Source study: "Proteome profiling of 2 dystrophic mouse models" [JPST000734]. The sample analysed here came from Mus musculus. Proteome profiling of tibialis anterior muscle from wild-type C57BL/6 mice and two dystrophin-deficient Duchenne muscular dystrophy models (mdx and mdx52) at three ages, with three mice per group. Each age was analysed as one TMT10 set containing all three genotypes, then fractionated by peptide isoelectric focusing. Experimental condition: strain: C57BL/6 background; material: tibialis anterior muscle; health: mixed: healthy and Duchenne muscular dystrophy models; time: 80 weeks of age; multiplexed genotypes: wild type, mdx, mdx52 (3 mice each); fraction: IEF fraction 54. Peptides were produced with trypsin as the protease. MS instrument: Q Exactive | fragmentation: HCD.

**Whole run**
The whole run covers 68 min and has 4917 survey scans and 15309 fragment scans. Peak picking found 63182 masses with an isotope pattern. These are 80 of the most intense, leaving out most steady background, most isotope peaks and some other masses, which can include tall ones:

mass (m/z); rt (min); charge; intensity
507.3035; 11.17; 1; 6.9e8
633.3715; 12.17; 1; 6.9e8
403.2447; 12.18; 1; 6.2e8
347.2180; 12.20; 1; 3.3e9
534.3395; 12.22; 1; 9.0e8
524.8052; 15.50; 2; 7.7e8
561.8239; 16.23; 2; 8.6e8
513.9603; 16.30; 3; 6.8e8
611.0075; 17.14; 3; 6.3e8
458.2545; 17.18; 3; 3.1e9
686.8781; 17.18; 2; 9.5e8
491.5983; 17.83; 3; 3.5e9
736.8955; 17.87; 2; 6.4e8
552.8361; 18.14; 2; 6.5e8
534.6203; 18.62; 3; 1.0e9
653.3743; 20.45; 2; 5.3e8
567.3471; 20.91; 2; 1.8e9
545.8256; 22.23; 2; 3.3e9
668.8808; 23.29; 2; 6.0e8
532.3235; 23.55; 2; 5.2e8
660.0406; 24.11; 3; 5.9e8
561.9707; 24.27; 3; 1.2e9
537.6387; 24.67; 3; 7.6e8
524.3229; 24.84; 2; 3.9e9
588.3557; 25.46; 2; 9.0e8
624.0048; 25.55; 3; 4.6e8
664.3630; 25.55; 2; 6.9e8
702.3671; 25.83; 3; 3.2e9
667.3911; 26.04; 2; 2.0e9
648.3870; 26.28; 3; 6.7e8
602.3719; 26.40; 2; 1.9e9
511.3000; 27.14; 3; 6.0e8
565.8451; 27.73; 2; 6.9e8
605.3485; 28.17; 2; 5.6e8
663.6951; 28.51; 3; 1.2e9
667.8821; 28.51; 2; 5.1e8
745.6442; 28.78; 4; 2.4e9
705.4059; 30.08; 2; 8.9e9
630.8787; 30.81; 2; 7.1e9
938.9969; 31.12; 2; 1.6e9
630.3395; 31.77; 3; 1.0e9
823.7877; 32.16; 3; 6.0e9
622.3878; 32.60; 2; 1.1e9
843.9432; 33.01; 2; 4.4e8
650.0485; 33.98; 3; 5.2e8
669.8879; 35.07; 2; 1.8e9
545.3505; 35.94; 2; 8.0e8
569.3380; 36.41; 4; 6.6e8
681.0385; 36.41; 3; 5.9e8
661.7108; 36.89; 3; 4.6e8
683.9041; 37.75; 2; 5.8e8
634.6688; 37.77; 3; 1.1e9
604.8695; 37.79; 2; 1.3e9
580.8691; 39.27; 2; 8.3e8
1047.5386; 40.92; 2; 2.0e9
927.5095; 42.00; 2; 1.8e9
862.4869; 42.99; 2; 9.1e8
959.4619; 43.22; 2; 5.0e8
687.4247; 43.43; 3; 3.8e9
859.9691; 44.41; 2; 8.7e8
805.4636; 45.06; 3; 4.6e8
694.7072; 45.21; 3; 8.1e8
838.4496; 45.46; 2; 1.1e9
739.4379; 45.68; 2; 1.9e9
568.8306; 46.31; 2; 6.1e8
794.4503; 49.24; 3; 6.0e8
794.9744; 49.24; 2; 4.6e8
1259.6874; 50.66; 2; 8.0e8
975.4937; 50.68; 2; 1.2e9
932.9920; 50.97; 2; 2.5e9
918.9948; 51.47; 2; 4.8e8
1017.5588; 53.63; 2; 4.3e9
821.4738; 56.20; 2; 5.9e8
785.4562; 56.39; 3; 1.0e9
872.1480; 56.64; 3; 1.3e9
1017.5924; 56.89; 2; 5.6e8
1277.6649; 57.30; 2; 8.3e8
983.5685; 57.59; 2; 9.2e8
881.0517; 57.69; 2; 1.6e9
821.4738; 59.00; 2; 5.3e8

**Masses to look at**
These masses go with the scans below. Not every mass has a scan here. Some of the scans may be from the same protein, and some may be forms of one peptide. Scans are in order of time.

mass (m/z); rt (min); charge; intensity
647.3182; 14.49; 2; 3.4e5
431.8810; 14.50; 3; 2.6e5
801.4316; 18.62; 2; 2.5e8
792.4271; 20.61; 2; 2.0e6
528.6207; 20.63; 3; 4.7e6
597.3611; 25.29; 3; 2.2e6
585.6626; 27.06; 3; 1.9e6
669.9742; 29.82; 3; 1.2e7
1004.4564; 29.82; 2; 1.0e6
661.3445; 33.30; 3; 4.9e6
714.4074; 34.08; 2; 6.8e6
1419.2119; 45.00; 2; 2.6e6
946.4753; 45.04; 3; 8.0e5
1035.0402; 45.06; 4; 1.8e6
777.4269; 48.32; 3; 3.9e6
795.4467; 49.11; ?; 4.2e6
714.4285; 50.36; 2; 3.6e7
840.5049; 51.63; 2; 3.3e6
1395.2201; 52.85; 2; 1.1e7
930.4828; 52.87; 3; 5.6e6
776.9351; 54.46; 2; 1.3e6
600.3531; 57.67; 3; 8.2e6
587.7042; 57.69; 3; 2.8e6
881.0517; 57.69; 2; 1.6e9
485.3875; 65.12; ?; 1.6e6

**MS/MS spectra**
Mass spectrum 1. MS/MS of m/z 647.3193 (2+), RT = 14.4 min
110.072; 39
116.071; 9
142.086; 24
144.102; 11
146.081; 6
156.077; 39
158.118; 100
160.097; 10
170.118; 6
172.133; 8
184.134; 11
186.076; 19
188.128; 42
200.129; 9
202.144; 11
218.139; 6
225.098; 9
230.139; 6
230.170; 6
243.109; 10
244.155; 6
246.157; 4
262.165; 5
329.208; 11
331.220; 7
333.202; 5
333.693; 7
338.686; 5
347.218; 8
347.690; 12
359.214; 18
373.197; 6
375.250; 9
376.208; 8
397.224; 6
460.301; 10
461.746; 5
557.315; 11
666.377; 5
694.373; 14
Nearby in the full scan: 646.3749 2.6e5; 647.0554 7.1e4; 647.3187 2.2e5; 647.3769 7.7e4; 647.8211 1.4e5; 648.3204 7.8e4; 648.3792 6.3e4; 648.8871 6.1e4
Assigned peaks: {"156.077": "y1", "243.109": "y2", "359.214": "b1", "557.315": "b3", "694.373": "b4", "347.690": "b4^2+", "397.224": "b5^2+", "461.746": "b6^2+", "225.098": "y2-H2O", "338.686": "b4-H2O^2+", "331.220": "a1", "666.377": "a4", "110.072": "imm H", "230.170": "whole tag"}
Ranking: {"[TMT6plex]-EPTHVEESH": 0.99}

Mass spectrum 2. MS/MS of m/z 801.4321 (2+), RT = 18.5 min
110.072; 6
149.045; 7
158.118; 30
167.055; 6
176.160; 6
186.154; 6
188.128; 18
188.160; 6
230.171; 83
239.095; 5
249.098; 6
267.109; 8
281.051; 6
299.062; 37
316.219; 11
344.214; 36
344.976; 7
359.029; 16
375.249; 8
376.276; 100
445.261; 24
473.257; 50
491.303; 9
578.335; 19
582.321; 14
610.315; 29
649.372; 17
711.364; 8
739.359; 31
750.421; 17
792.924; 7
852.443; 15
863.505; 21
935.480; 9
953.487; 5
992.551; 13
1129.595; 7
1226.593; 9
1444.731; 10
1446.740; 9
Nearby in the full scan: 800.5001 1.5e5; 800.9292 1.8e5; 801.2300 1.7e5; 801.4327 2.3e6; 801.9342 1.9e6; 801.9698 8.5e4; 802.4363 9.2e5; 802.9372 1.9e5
Assigned peaks: {"376.276": "y1", "491.303": "y2", "578.335": "y3", "649.372": "y4", "750.421": "y5", "863.505": "y6", "992.551": "y7", "344.214": "b1", "473.257": "b2", "610.315": "b3", "739.359": "b4", "852.443": "b5", "953.487": "b6", "1226.593": "b9", "935.480": "b6-H2O", "316.219": "a1", "445.261": "a2", "582.321": "a3", "711.364": "a4", "792.924": "p-NH3^2+", "249.098": "internal-EH-H2O", "267.109": "internal-EH", "110.072": "imm H", "230.171": "whole tag"}
Ranking: {"[TMT6plex]-NEHELTASDK[TMT6plex]": 0.99}

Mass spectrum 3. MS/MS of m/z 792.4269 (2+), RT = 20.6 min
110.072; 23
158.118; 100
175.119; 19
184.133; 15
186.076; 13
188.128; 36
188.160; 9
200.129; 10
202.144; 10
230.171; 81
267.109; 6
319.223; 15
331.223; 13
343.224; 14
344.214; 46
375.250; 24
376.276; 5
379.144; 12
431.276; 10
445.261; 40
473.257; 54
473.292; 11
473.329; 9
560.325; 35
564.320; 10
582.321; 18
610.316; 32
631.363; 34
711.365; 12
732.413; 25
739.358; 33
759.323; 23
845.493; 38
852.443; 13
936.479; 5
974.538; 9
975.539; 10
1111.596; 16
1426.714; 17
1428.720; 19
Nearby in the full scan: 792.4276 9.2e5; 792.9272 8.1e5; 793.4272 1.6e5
Relative to scan 2, this peptide measures about 18.01 Da lighter. Shared peaks include scan 2's b1, b2, b3, b4, b5 and y1. Moved by the same mass: that scan's y2 to 473.292, y3 to 560.325, y4 to 631.363, y5 to 732.413, y6 to 845.493.
Assigned peaks: {"376.276": "y1", "473.292": "y2", "560.325": "y3", "631.363": "y4", "732.413": "y5", "845.493": "y6", "974.538": "y7", "1111.596": "y8", "344.214": "b1", "473.257": "b2", "610.316": "b3", "739.358": "b4", "852.443": "b5", "445.261": "a2", "582.321": "a3", "711.365": "a4", "267.109": "internal-EH", "110.072": "imm H", "230.171": "whole tag", "975.539": "y7 M+1"}
Ranking: {"[TMT6plex]-NEHELTASD[Dehydrated]K[TMT6plex]": 0.90}

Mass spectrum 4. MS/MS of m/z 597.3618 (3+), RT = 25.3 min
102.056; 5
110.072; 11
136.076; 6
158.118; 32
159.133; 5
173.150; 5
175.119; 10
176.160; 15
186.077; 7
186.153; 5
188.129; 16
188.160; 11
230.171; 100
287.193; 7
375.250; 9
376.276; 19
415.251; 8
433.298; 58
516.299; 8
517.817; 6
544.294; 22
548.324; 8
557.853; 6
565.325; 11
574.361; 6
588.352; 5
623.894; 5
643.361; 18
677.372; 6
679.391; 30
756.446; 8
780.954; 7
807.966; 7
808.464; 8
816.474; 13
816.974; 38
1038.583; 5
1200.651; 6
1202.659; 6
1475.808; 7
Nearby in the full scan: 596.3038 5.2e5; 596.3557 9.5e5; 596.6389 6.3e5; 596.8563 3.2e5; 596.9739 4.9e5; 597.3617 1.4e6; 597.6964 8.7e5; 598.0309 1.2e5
Assigned peaks: {"376.276": "y1", "433.298": "y2", "548.324": "y3", "677.372": "y4", "517.817": "y5^2+", "574.361": "y6^2+", "623.894": "y7^2+", "287.193": "b1", "415.251": "b2", "544.294": "b3", "643.361": "b4", "756.446": "b5", "679.391": "b8^2+", "516.299": "a3", "102.056": "imm E", "230.171": "whole tag"}
Ranking: {"[TMT6plex]-GQEVIK[TMT6plex]EDGK[TMT6plex]": 0.99}

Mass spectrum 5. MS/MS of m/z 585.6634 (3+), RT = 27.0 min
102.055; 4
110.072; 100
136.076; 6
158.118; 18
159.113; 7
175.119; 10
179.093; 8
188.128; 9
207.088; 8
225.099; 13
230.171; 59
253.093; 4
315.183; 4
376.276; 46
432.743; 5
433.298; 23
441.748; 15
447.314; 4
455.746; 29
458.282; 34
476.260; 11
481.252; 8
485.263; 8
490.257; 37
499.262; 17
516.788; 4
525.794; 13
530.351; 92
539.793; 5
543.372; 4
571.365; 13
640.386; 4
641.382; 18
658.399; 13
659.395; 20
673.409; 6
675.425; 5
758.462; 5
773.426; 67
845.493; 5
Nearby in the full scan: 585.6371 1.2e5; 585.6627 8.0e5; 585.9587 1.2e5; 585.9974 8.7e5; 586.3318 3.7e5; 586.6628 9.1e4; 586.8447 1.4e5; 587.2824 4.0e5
Assigned peaks: {"376.276": "y1", "433.298": "y2", "530.351": "y3", "659.395": "y4", "758.462": "y5", "845.493": "y6", "458.282": "b1", "571.365": "b2", "658.399": "b3", "773.426": "b4", "455.746": "b5^2+", "499.262": "b6^2+", "641.382": "y4-H2O", "640.386": "b3-H2O", "490.257": "b6-H2O^2+", "539.793": "b7-H2O^2+", "543.372": "a2", "207.088": "internal-HS-H2O", "225.099": "internal-HS", "253.093": "internal-DH", "102.055": "imm E", "110.072": "imm H", "230.171": "whole tag"}
Ranking: {"[TMT6plex]-K[Succinyl]LSDHSVEPGK[TMT6plex]": 0.90}

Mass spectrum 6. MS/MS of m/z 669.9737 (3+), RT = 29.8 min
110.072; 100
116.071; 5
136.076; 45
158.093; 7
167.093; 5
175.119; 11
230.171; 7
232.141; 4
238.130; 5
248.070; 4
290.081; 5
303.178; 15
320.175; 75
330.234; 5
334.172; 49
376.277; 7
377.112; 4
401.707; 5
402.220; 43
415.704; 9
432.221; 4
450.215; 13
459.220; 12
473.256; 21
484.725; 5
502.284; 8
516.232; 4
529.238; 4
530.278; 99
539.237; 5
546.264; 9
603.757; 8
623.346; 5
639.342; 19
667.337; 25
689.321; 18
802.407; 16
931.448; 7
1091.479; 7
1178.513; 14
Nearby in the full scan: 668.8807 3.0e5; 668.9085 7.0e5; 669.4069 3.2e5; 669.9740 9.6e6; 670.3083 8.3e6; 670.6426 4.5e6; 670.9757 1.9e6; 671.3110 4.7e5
Assigned peaks: {"175.119": "y1", "232.141": "y2", "303.178": "y3", "432.221": "y4", "546.264": "y5", "689.321": "y6", "802.407": "y7", "401.707": "y7^2+", "931.448": "y8", "1091.479": "y9", "1178.513": "y10", "402.220": "b2", "473.256": "b3", "530.278": "b4", "667.337": "b5", "334.172": "b5^2+", "415.704": "b6^2+", "459.220": "b7^2+", "539.237": "b8^2+", "603.757": "b9^2+", "158.093": "y1-NH3", "529.238": "y5-NH3", "450.215": "b7-H2O^2+", "502.284": "a4", "639.342": "a5", "248.070": "internal-SC[Carbamidomethyl]", "290.081": "internal-C[Carbamidomethyl]E", "377.112": "internal-SC[Carbamidomethyl]E", "110.072": "imm H", "136.076": "imm Y", "230.171": "whole tag"}
Ranking: {"[TMT6plex]-GDAGHYSC[Carbamidomethyl]EIE[Methyl]NEAGR": 0.90}

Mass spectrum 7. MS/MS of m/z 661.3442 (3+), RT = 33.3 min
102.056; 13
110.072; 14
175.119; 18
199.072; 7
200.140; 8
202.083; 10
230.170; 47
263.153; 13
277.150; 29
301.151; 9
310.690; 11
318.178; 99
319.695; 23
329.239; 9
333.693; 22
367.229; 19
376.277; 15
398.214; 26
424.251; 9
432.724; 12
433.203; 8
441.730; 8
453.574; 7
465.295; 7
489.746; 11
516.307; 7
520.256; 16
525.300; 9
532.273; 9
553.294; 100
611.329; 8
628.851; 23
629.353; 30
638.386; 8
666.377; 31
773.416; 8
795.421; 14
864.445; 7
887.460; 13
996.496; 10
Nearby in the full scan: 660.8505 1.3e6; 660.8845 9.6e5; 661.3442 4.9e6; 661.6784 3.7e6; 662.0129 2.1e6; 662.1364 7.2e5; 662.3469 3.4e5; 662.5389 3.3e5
Assigned peaks: {"175.119": "y1", "318.178": "y2", "433.203": "y3", "532.273": "y4", "773.416": "y6", "887.460": "y7", "367.229": "b1", "424.251": "b2", "553.294": "b3", "277.150": "b3^2+", "666.377": "b4", "333.693": "b4^2+", "795.421": "b5", "398.214": "b5^2+", "441.730": "b6^2+", "996.496": "b7", "301.151": "y2-NH3", "864.445": "b6-H2O", "432.724": "b6-H2O^2+", "489.746": "b7-H2O^2+", "525.300": "a3", "638.386": "a4", "202.083": "internal-SN", "102.056": "imm E", "110.072": "imm H", "230.170": "whole tag"}
Ranking: {"[TMT6plex]-HGEIESNVNLQVDE[Methyl]R": 0.90}

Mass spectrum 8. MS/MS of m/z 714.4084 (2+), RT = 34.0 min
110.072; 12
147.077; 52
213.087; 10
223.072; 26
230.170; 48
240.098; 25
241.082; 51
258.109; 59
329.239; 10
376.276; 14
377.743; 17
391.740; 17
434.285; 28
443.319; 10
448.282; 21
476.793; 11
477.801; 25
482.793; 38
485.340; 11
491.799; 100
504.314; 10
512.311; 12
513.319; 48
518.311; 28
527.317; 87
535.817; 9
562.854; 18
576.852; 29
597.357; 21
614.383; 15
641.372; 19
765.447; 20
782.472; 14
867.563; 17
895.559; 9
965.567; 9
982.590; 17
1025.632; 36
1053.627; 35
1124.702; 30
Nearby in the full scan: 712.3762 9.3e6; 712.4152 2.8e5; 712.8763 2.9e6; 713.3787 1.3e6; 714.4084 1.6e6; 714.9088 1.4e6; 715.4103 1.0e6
Assigned peaks: {"147.077": "y1", "329.239": "b1", "485.340": "b2", "614.383": "b3", "782.472": "b5", "391.740": "b5^2+", "895.559": "b6", "448.282": "b6^2+", "982.590": "b7", "491.799": "b7^2+", "1053.627": "b8", "527.317": "b8^2+", "576.852": "b9^2+", "641.372": "b10^2+", "258.109": "y2-H2O", "597.357": "b3-NH3", "765.447": "b5-NH3", "965.567": "b7-NH3", "482.793": "b7-H2O^2+", "518.311": "b8-H2O^2+", "867.563": "a6", "1025.632": "a8", "230.170": "whole tag"}
Ranking: {"[TMT6plex]-VREPAISAVEQ": 0.99}

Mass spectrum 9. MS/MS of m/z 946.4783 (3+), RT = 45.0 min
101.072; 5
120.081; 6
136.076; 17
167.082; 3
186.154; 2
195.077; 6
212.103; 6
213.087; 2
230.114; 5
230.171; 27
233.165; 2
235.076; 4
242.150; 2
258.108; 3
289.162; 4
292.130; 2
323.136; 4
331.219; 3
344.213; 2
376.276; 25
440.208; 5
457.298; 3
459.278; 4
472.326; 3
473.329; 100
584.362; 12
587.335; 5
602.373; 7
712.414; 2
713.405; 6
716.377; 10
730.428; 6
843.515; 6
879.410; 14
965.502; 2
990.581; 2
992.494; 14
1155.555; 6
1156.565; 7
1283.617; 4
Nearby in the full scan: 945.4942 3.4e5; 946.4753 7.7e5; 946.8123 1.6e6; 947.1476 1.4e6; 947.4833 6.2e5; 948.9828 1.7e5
Assigned peaks: {"376.276": "y1", "473.329": "y2", "602.373": "y3", "730.428": "y4", "843.515": "y5", "990.581": "y6", "331.219": "b1", "459.278": "b2", "587.335": "b3", "716.377": "b4", "879.410": "b5", "992.494": "b6", "1155.555": "b7", "1283.617": "b8", "584.362": "y3-H2O", "712.414": "y4-H2O", "713.405": "y4-NH3", "212.103": "internal-QT-H2O", "230.114": "internal-QT", "235.076": "internal-M[Oxidation]S", "242.150": "internal-IQ", "258.108": "internal-QE", "292.130": "internal-YQ", "101.072": "imm Q", "120.081": "imm F", "136.076": "imm Y", "230.171": "whole tag", "1156.565": "b7 M+1"}
Ranking: {"[TMT6plex]-TQQEM[Dioxidation]LYQTQM[Oxidation]STFIQEPK[TMT6plex]": 0.90}

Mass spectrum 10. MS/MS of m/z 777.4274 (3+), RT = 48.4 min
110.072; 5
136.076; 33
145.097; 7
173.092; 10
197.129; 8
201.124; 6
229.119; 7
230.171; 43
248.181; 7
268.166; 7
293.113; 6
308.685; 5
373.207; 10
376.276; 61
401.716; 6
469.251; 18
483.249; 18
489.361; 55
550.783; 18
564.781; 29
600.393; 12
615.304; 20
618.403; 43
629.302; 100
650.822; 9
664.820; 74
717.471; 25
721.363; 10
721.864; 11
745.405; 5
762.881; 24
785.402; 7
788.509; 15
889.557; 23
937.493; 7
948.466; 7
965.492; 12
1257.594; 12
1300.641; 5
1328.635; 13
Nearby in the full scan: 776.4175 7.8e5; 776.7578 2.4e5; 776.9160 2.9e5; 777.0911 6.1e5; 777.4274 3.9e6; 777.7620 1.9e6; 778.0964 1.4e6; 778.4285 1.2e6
Assigned peaks: {"376.276": "y1", "489.361": "y2", "618.403": "y3", "717.471": "y4", "788.509": "y5", "889.557": "y6", "308.685": "b3^2+", "745.405": "b4", "373.207": "b4^2+", "401.716": "b5^2+", "965.492": "b6", "483.249": "b6^2+", "564.781": "b7^2+", "1257.594": "b8", "629.302": "b8^2+", "1328.635": "b9", "664.820": "b9^2+", "721.363": "b10^2+", "600.393": "y3-H2O", "785.402": "b5-NH3", "948.466": "b6-NH3", "762.881": "b11-H2O^2+", "937.493": "a6", "1300.641": "a9", "145.097": "internal-TA-CO", "173.092": "internal-TA", "201.124": "internal-VE-CO", "229.119": "internal-VE", "293.113": "internal-YE", "136.076": "imm Y", "230.171": "whole tag", "721.864": "b10^2+ M+1"}
Ranking: {"[TMT6plex]-RTEEGYYEAITAVELK[TMT6plex]": 0.99}

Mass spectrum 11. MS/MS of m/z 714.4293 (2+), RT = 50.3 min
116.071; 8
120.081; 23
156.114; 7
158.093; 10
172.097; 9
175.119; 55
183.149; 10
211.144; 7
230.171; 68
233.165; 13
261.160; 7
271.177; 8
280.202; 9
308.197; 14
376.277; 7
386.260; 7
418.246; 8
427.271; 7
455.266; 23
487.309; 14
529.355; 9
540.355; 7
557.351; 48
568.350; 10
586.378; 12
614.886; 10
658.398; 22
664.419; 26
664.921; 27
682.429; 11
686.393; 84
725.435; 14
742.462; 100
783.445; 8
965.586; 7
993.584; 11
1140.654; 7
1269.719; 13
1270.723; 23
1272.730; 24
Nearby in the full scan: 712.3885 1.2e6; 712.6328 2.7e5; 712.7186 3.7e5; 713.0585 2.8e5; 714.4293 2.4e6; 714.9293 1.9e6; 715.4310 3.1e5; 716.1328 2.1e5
Assigned peaks: {"175.119": "y1", "742.462": "y6", "557.351": "b2", "686.393": "b3", "783.445": "b4", "993.584": "b6", "1140.654": "b7", "158.093": "y1-NH3", "271.177": "y2-NH3", "418.246": "y3-NH3", "725.435": "y6-NH3", "529.355": "a2", "658.398": "a3", "965.586": "a6", "183.149": "internal-PI-CO", "211.144": "internal-PI", "233.165": "internal-IF-CO", "261.160": "internal-IF", "308.197": "internal-PPI", "455.266": "internal-PPIF", "568.350": "internal-PPIFI", "120.081": "imm F", "230.171": "whole tag"}
Ranking: {"[TMT6plex]-VK[Succinyl]EPPIFIR": 0.90}

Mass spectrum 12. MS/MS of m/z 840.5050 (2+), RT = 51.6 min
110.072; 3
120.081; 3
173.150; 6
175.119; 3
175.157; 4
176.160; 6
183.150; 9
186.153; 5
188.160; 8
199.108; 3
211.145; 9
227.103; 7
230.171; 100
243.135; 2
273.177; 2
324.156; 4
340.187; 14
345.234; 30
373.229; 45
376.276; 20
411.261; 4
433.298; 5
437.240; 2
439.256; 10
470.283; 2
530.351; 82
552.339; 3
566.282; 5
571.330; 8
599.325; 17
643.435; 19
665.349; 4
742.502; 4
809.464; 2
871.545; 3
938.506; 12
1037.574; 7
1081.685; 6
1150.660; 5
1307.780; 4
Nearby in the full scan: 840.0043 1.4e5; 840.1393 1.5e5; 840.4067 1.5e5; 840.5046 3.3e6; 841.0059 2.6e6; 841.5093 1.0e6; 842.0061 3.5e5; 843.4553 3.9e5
Assigned peaks: {"376.276": "y1", "433.298": "y2", "530.351": "y3", "643.435": "y4", "742.502": "y5", "871.545": "y6", "1081.685": "y8", "1307.780": "y10", "373.229": "b1", "470.283": "b2", "599.325": "b3", "809.464": "b5", "938.506": "b6", "1037.574": "b7", "1150.660": "b8", "345.234": "a1", "571.330": "a3", "183.150": "internal-PL-CO", "199.108": "internal-PE-CO", "211.145": "internal-PL", "227.103": "internal-PE", "243.135": "internal-LE", "324.156": "internal-PEP", "340.187": "internal-EPL", "437.240": "internal-PEPL", "439.256": "internal-PLEV", "552.339": "internal-PLEVL", "566.282": "internal-PEPLE", "665.349": "internal-PEPLEV", "230.171": "whole tag"}
Ranking: {"[TMT6plex]-E[Methyl]PEPLEVLPGK[TMT6plex]": 0.90}

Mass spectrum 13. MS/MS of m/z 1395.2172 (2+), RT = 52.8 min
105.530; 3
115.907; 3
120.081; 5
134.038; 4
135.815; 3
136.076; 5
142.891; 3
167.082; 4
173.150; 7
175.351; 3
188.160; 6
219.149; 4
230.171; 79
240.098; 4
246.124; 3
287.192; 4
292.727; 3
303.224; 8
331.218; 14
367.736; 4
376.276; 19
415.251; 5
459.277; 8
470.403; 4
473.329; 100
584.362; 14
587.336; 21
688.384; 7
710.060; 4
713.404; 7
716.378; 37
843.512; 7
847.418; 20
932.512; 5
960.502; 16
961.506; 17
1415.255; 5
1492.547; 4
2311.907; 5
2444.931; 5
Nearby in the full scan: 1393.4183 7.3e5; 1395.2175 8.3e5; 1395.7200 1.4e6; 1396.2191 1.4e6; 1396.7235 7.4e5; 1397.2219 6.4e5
Compared with scan 9, this peptide measures about 47.99 Da lighter. The peaks in common include scan 9's b1, b2, b3, b4, y1, y2 and y5.
Assigned peaks: {"376.276": "y1", "473.329": "y2", "843.512": "y5", "331.218": "b1", "459.277": "b2", "587.336": "b3", "716.378": "b4", "847.418": "b5", "960.502": "b6", "584.362": "y3-H2O", "713.404": "y4-NH3", "303.224": "a1", "688.384": "a4", "932.512": "a6", "120.081": "imm F", "136.076": "imm Y", "230.171": "whole tag", "961.506": "b6 M+1"}
Ranking: {"[TMT6plex]-TQQEMLYQTQMSTFIQEPK[TMT6plex]": 0.99}

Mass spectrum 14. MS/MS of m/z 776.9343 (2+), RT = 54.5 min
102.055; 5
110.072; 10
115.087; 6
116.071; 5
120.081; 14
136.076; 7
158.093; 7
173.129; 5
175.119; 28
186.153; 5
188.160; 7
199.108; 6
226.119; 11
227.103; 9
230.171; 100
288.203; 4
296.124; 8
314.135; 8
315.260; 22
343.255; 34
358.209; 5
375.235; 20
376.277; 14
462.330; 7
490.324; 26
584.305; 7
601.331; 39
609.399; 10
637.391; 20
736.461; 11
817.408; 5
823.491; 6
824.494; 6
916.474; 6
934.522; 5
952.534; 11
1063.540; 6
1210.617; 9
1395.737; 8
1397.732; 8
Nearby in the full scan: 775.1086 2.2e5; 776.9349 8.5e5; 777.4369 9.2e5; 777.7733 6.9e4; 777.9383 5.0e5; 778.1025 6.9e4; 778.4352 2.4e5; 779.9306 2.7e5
Assigned peaks: {"175.119": "y1", "288.203": "y2", "375.235": "y3", "601.331": "y5", "817.408": "y7", "916.474": "y8", "1063.540": "y9", "1210.617": "y10", "343.255": "b1", "490.324": "b2", "637.391": "b3", "736.461": "b4", "823.491": "b5", "952.534": "b6", "158.093": "y1-NH3", "358.209": "y3-NH3", "584.305": "y5-NH3", "934.522": "b6-H2O", "315.260": "a1", "462.330": "a2", "609.399": "a3", "199.108": "internal-EP-CO", "227.103": "internal-EP", "296.124": "internal-SEP-H2O", "314.135": "internal-SEP", "102.055": "imm E", "120.081": "imm F", "230.171": "whole tag", "824.494": "b5 M+1"}
Ranking: {"[TMT6plex]-LFFVSEPQ[Deamidated]SIR": 0.95}

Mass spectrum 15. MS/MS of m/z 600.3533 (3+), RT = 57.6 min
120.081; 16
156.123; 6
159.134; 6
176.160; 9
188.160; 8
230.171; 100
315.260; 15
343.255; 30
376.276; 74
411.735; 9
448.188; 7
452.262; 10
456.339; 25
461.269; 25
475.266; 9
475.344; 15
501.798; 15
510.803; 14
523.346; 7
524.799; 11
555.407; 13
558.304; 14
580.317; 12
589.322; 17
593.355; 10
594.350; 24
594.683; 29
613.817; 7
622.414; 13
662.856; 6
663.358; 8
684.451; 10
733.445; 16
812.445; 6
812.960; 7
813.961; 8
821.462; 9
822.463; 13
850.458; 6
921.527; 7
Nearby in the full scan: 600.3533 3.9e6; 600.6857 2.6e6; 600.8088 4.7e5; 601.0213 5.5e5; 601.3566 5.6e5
Assigned peaks: none
Ranking: none found

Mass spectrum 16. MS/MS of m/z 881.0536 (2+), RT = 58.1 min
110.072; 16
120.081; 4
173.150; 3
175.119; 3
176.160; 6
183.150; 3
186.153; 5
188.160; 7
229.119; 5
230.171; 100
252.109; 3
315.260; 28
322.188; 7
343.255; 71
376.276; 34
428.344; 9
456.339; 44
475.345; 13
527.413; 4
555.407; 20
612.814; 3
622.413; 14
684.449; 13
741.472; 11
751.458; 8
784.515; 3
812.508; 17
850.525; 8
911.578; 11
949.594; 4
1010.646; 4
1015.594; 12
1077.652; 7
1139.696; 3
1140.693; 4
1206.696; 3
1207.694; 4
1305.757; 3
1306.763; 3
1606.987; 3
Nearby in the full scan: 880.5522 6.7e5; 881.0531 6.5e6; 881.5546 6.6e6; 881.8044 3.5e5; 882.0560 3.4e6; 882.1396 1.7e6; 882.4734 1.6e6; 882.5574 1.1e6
Assigned peaks: {"376.276": "y1", "475.345": "y2", "622.413": "y3", "751.458": "y4", "850.525": "y5", "949.594": "y6", "1077.652": "y8", "1206.696": "y9", "1305.757": "y10", "343.255": "b1", "456.339": "b2", "555.407": "b3", "684.449": "b4", "741.472": "b5", "812.508": "b6", "911.578": "b7", "1010.646": "b8", "1139.696": "b9", "315.260": "a1", "428.344": "a2", "527.413": "a3", "784.515": "a6", "229.119": "internal-VE", "120.081": "imm F", "230.171": "whole tag", "1140.693": "b9 M+1", "1207.694": "y9 M+1", "1306.763": "y10 M+1"}
Ranking: {"[TMT6plex]-LIVEGAVVEFVK[TMT6plex]": 0.99}

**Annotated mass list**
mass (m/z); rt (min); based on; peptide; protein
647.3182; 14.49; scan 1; [TMT6plex]-EPTHVEESH; Ttn
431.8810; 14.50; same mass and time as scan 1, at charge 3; [TMT6plex]-EPTHVEESH; Ttn
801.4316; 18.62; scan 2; [TMT6plex]-NEHELTASDK[TMT6plex]; Ttn
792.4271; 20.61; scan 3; [TMT6plex]-NEHELTASD[Dehydrated]K[TMT6plex]; Ttn
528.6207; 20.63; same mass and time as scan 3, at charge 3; [TMT6plex]-NEHELTASD[Dehydrated]K[TMT6plex]; Ttn
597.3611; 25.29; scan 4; [TMT6plex]-GQEVIK[TMT6plex]EDGK[TMT6plex]; Ttn
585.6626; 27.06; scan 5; [TMT6plex]-K[Succinyl]LSDHSVEPGK[TMT6plex]; Ttn
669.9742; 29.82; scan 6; [TMT6plex]-GDAGHYSC[Carbamidomethyl]EIE[Methyl]NEAGR; Ttn
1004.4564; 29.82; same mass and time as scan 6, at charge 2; [TMT6plex]-GDAGHYSC[Carbamidomethyl]EIE[Methyl]NEAGR; Ttn
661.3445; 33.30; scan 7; [TMT6plex]-HGEIESNVNLQVDE[Methyl]R; Ttn
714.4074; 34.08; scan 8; [TMT6plex]-VREPAISAVEQ; Ttn
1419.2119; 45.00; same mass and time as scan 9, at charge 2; [TMT6plex]-TQQEM[Dioxidation]LYQTQM[Oxidation]STFIQEPK[TMT6plex]; Ttn
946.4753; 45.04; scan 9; [TMT6plex]-TQQEM[Dioxidation]LYQTQM[Oxidation]STFIQEPK[TMT6plex]; Ttn
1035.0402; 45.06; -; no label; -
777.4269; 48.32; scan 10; [TMT6plex]-RTEEGYYEAITAVELK[TMT6plex]; Ttn
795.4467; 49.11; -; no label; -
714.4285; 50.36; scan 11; [TMT6plex]-VK[Succinyl]EPPIFIR; Ttn
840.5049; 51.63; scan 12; [TMT6plex]-E[Methyl]PEPLEVLPGK[TMT6plex]; Ttn
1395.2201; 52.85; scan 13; [TMT6plex]-TQQEMLYQTQMSTFIQEPK[TMT6plex]; Ttn
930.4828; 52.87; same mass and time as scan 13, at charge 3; [TMT6plex]-TQQEMLYQTQMSTFIQEPK[TMT6plex]; Ttn
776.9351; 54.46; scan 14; [TMT6plex]-LFFVSEPQ[Deamidated]SIR; Ttn
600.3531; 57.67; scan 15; no label; -
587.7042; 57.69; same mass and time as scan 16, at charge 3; [TMT6plex]-LIVEGAVVEFVK[TMT6plex]; Ttn
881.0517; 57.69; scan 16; [TMT6plex]-LIVEGAVVEFVK[TMT6plex]; Ttn
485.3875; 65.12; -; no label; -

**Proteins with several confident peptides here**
- Scans 1, 2, 3, 4, 5, 6, 7, 8, 9, 10, 11, 12, 13, 14 and 16: 13 peptides of Titin (Ttn, A2ASS6). These scans cover residues 437-447, 720-728, 1185-1203, 2010-2025, 2266-2277, 4848-4857, 5839-5847, 6348-6357, 6786-6796, 6879-6889, 6939-6954, 9342-9352 and 9421-9435 of its 35213 residues.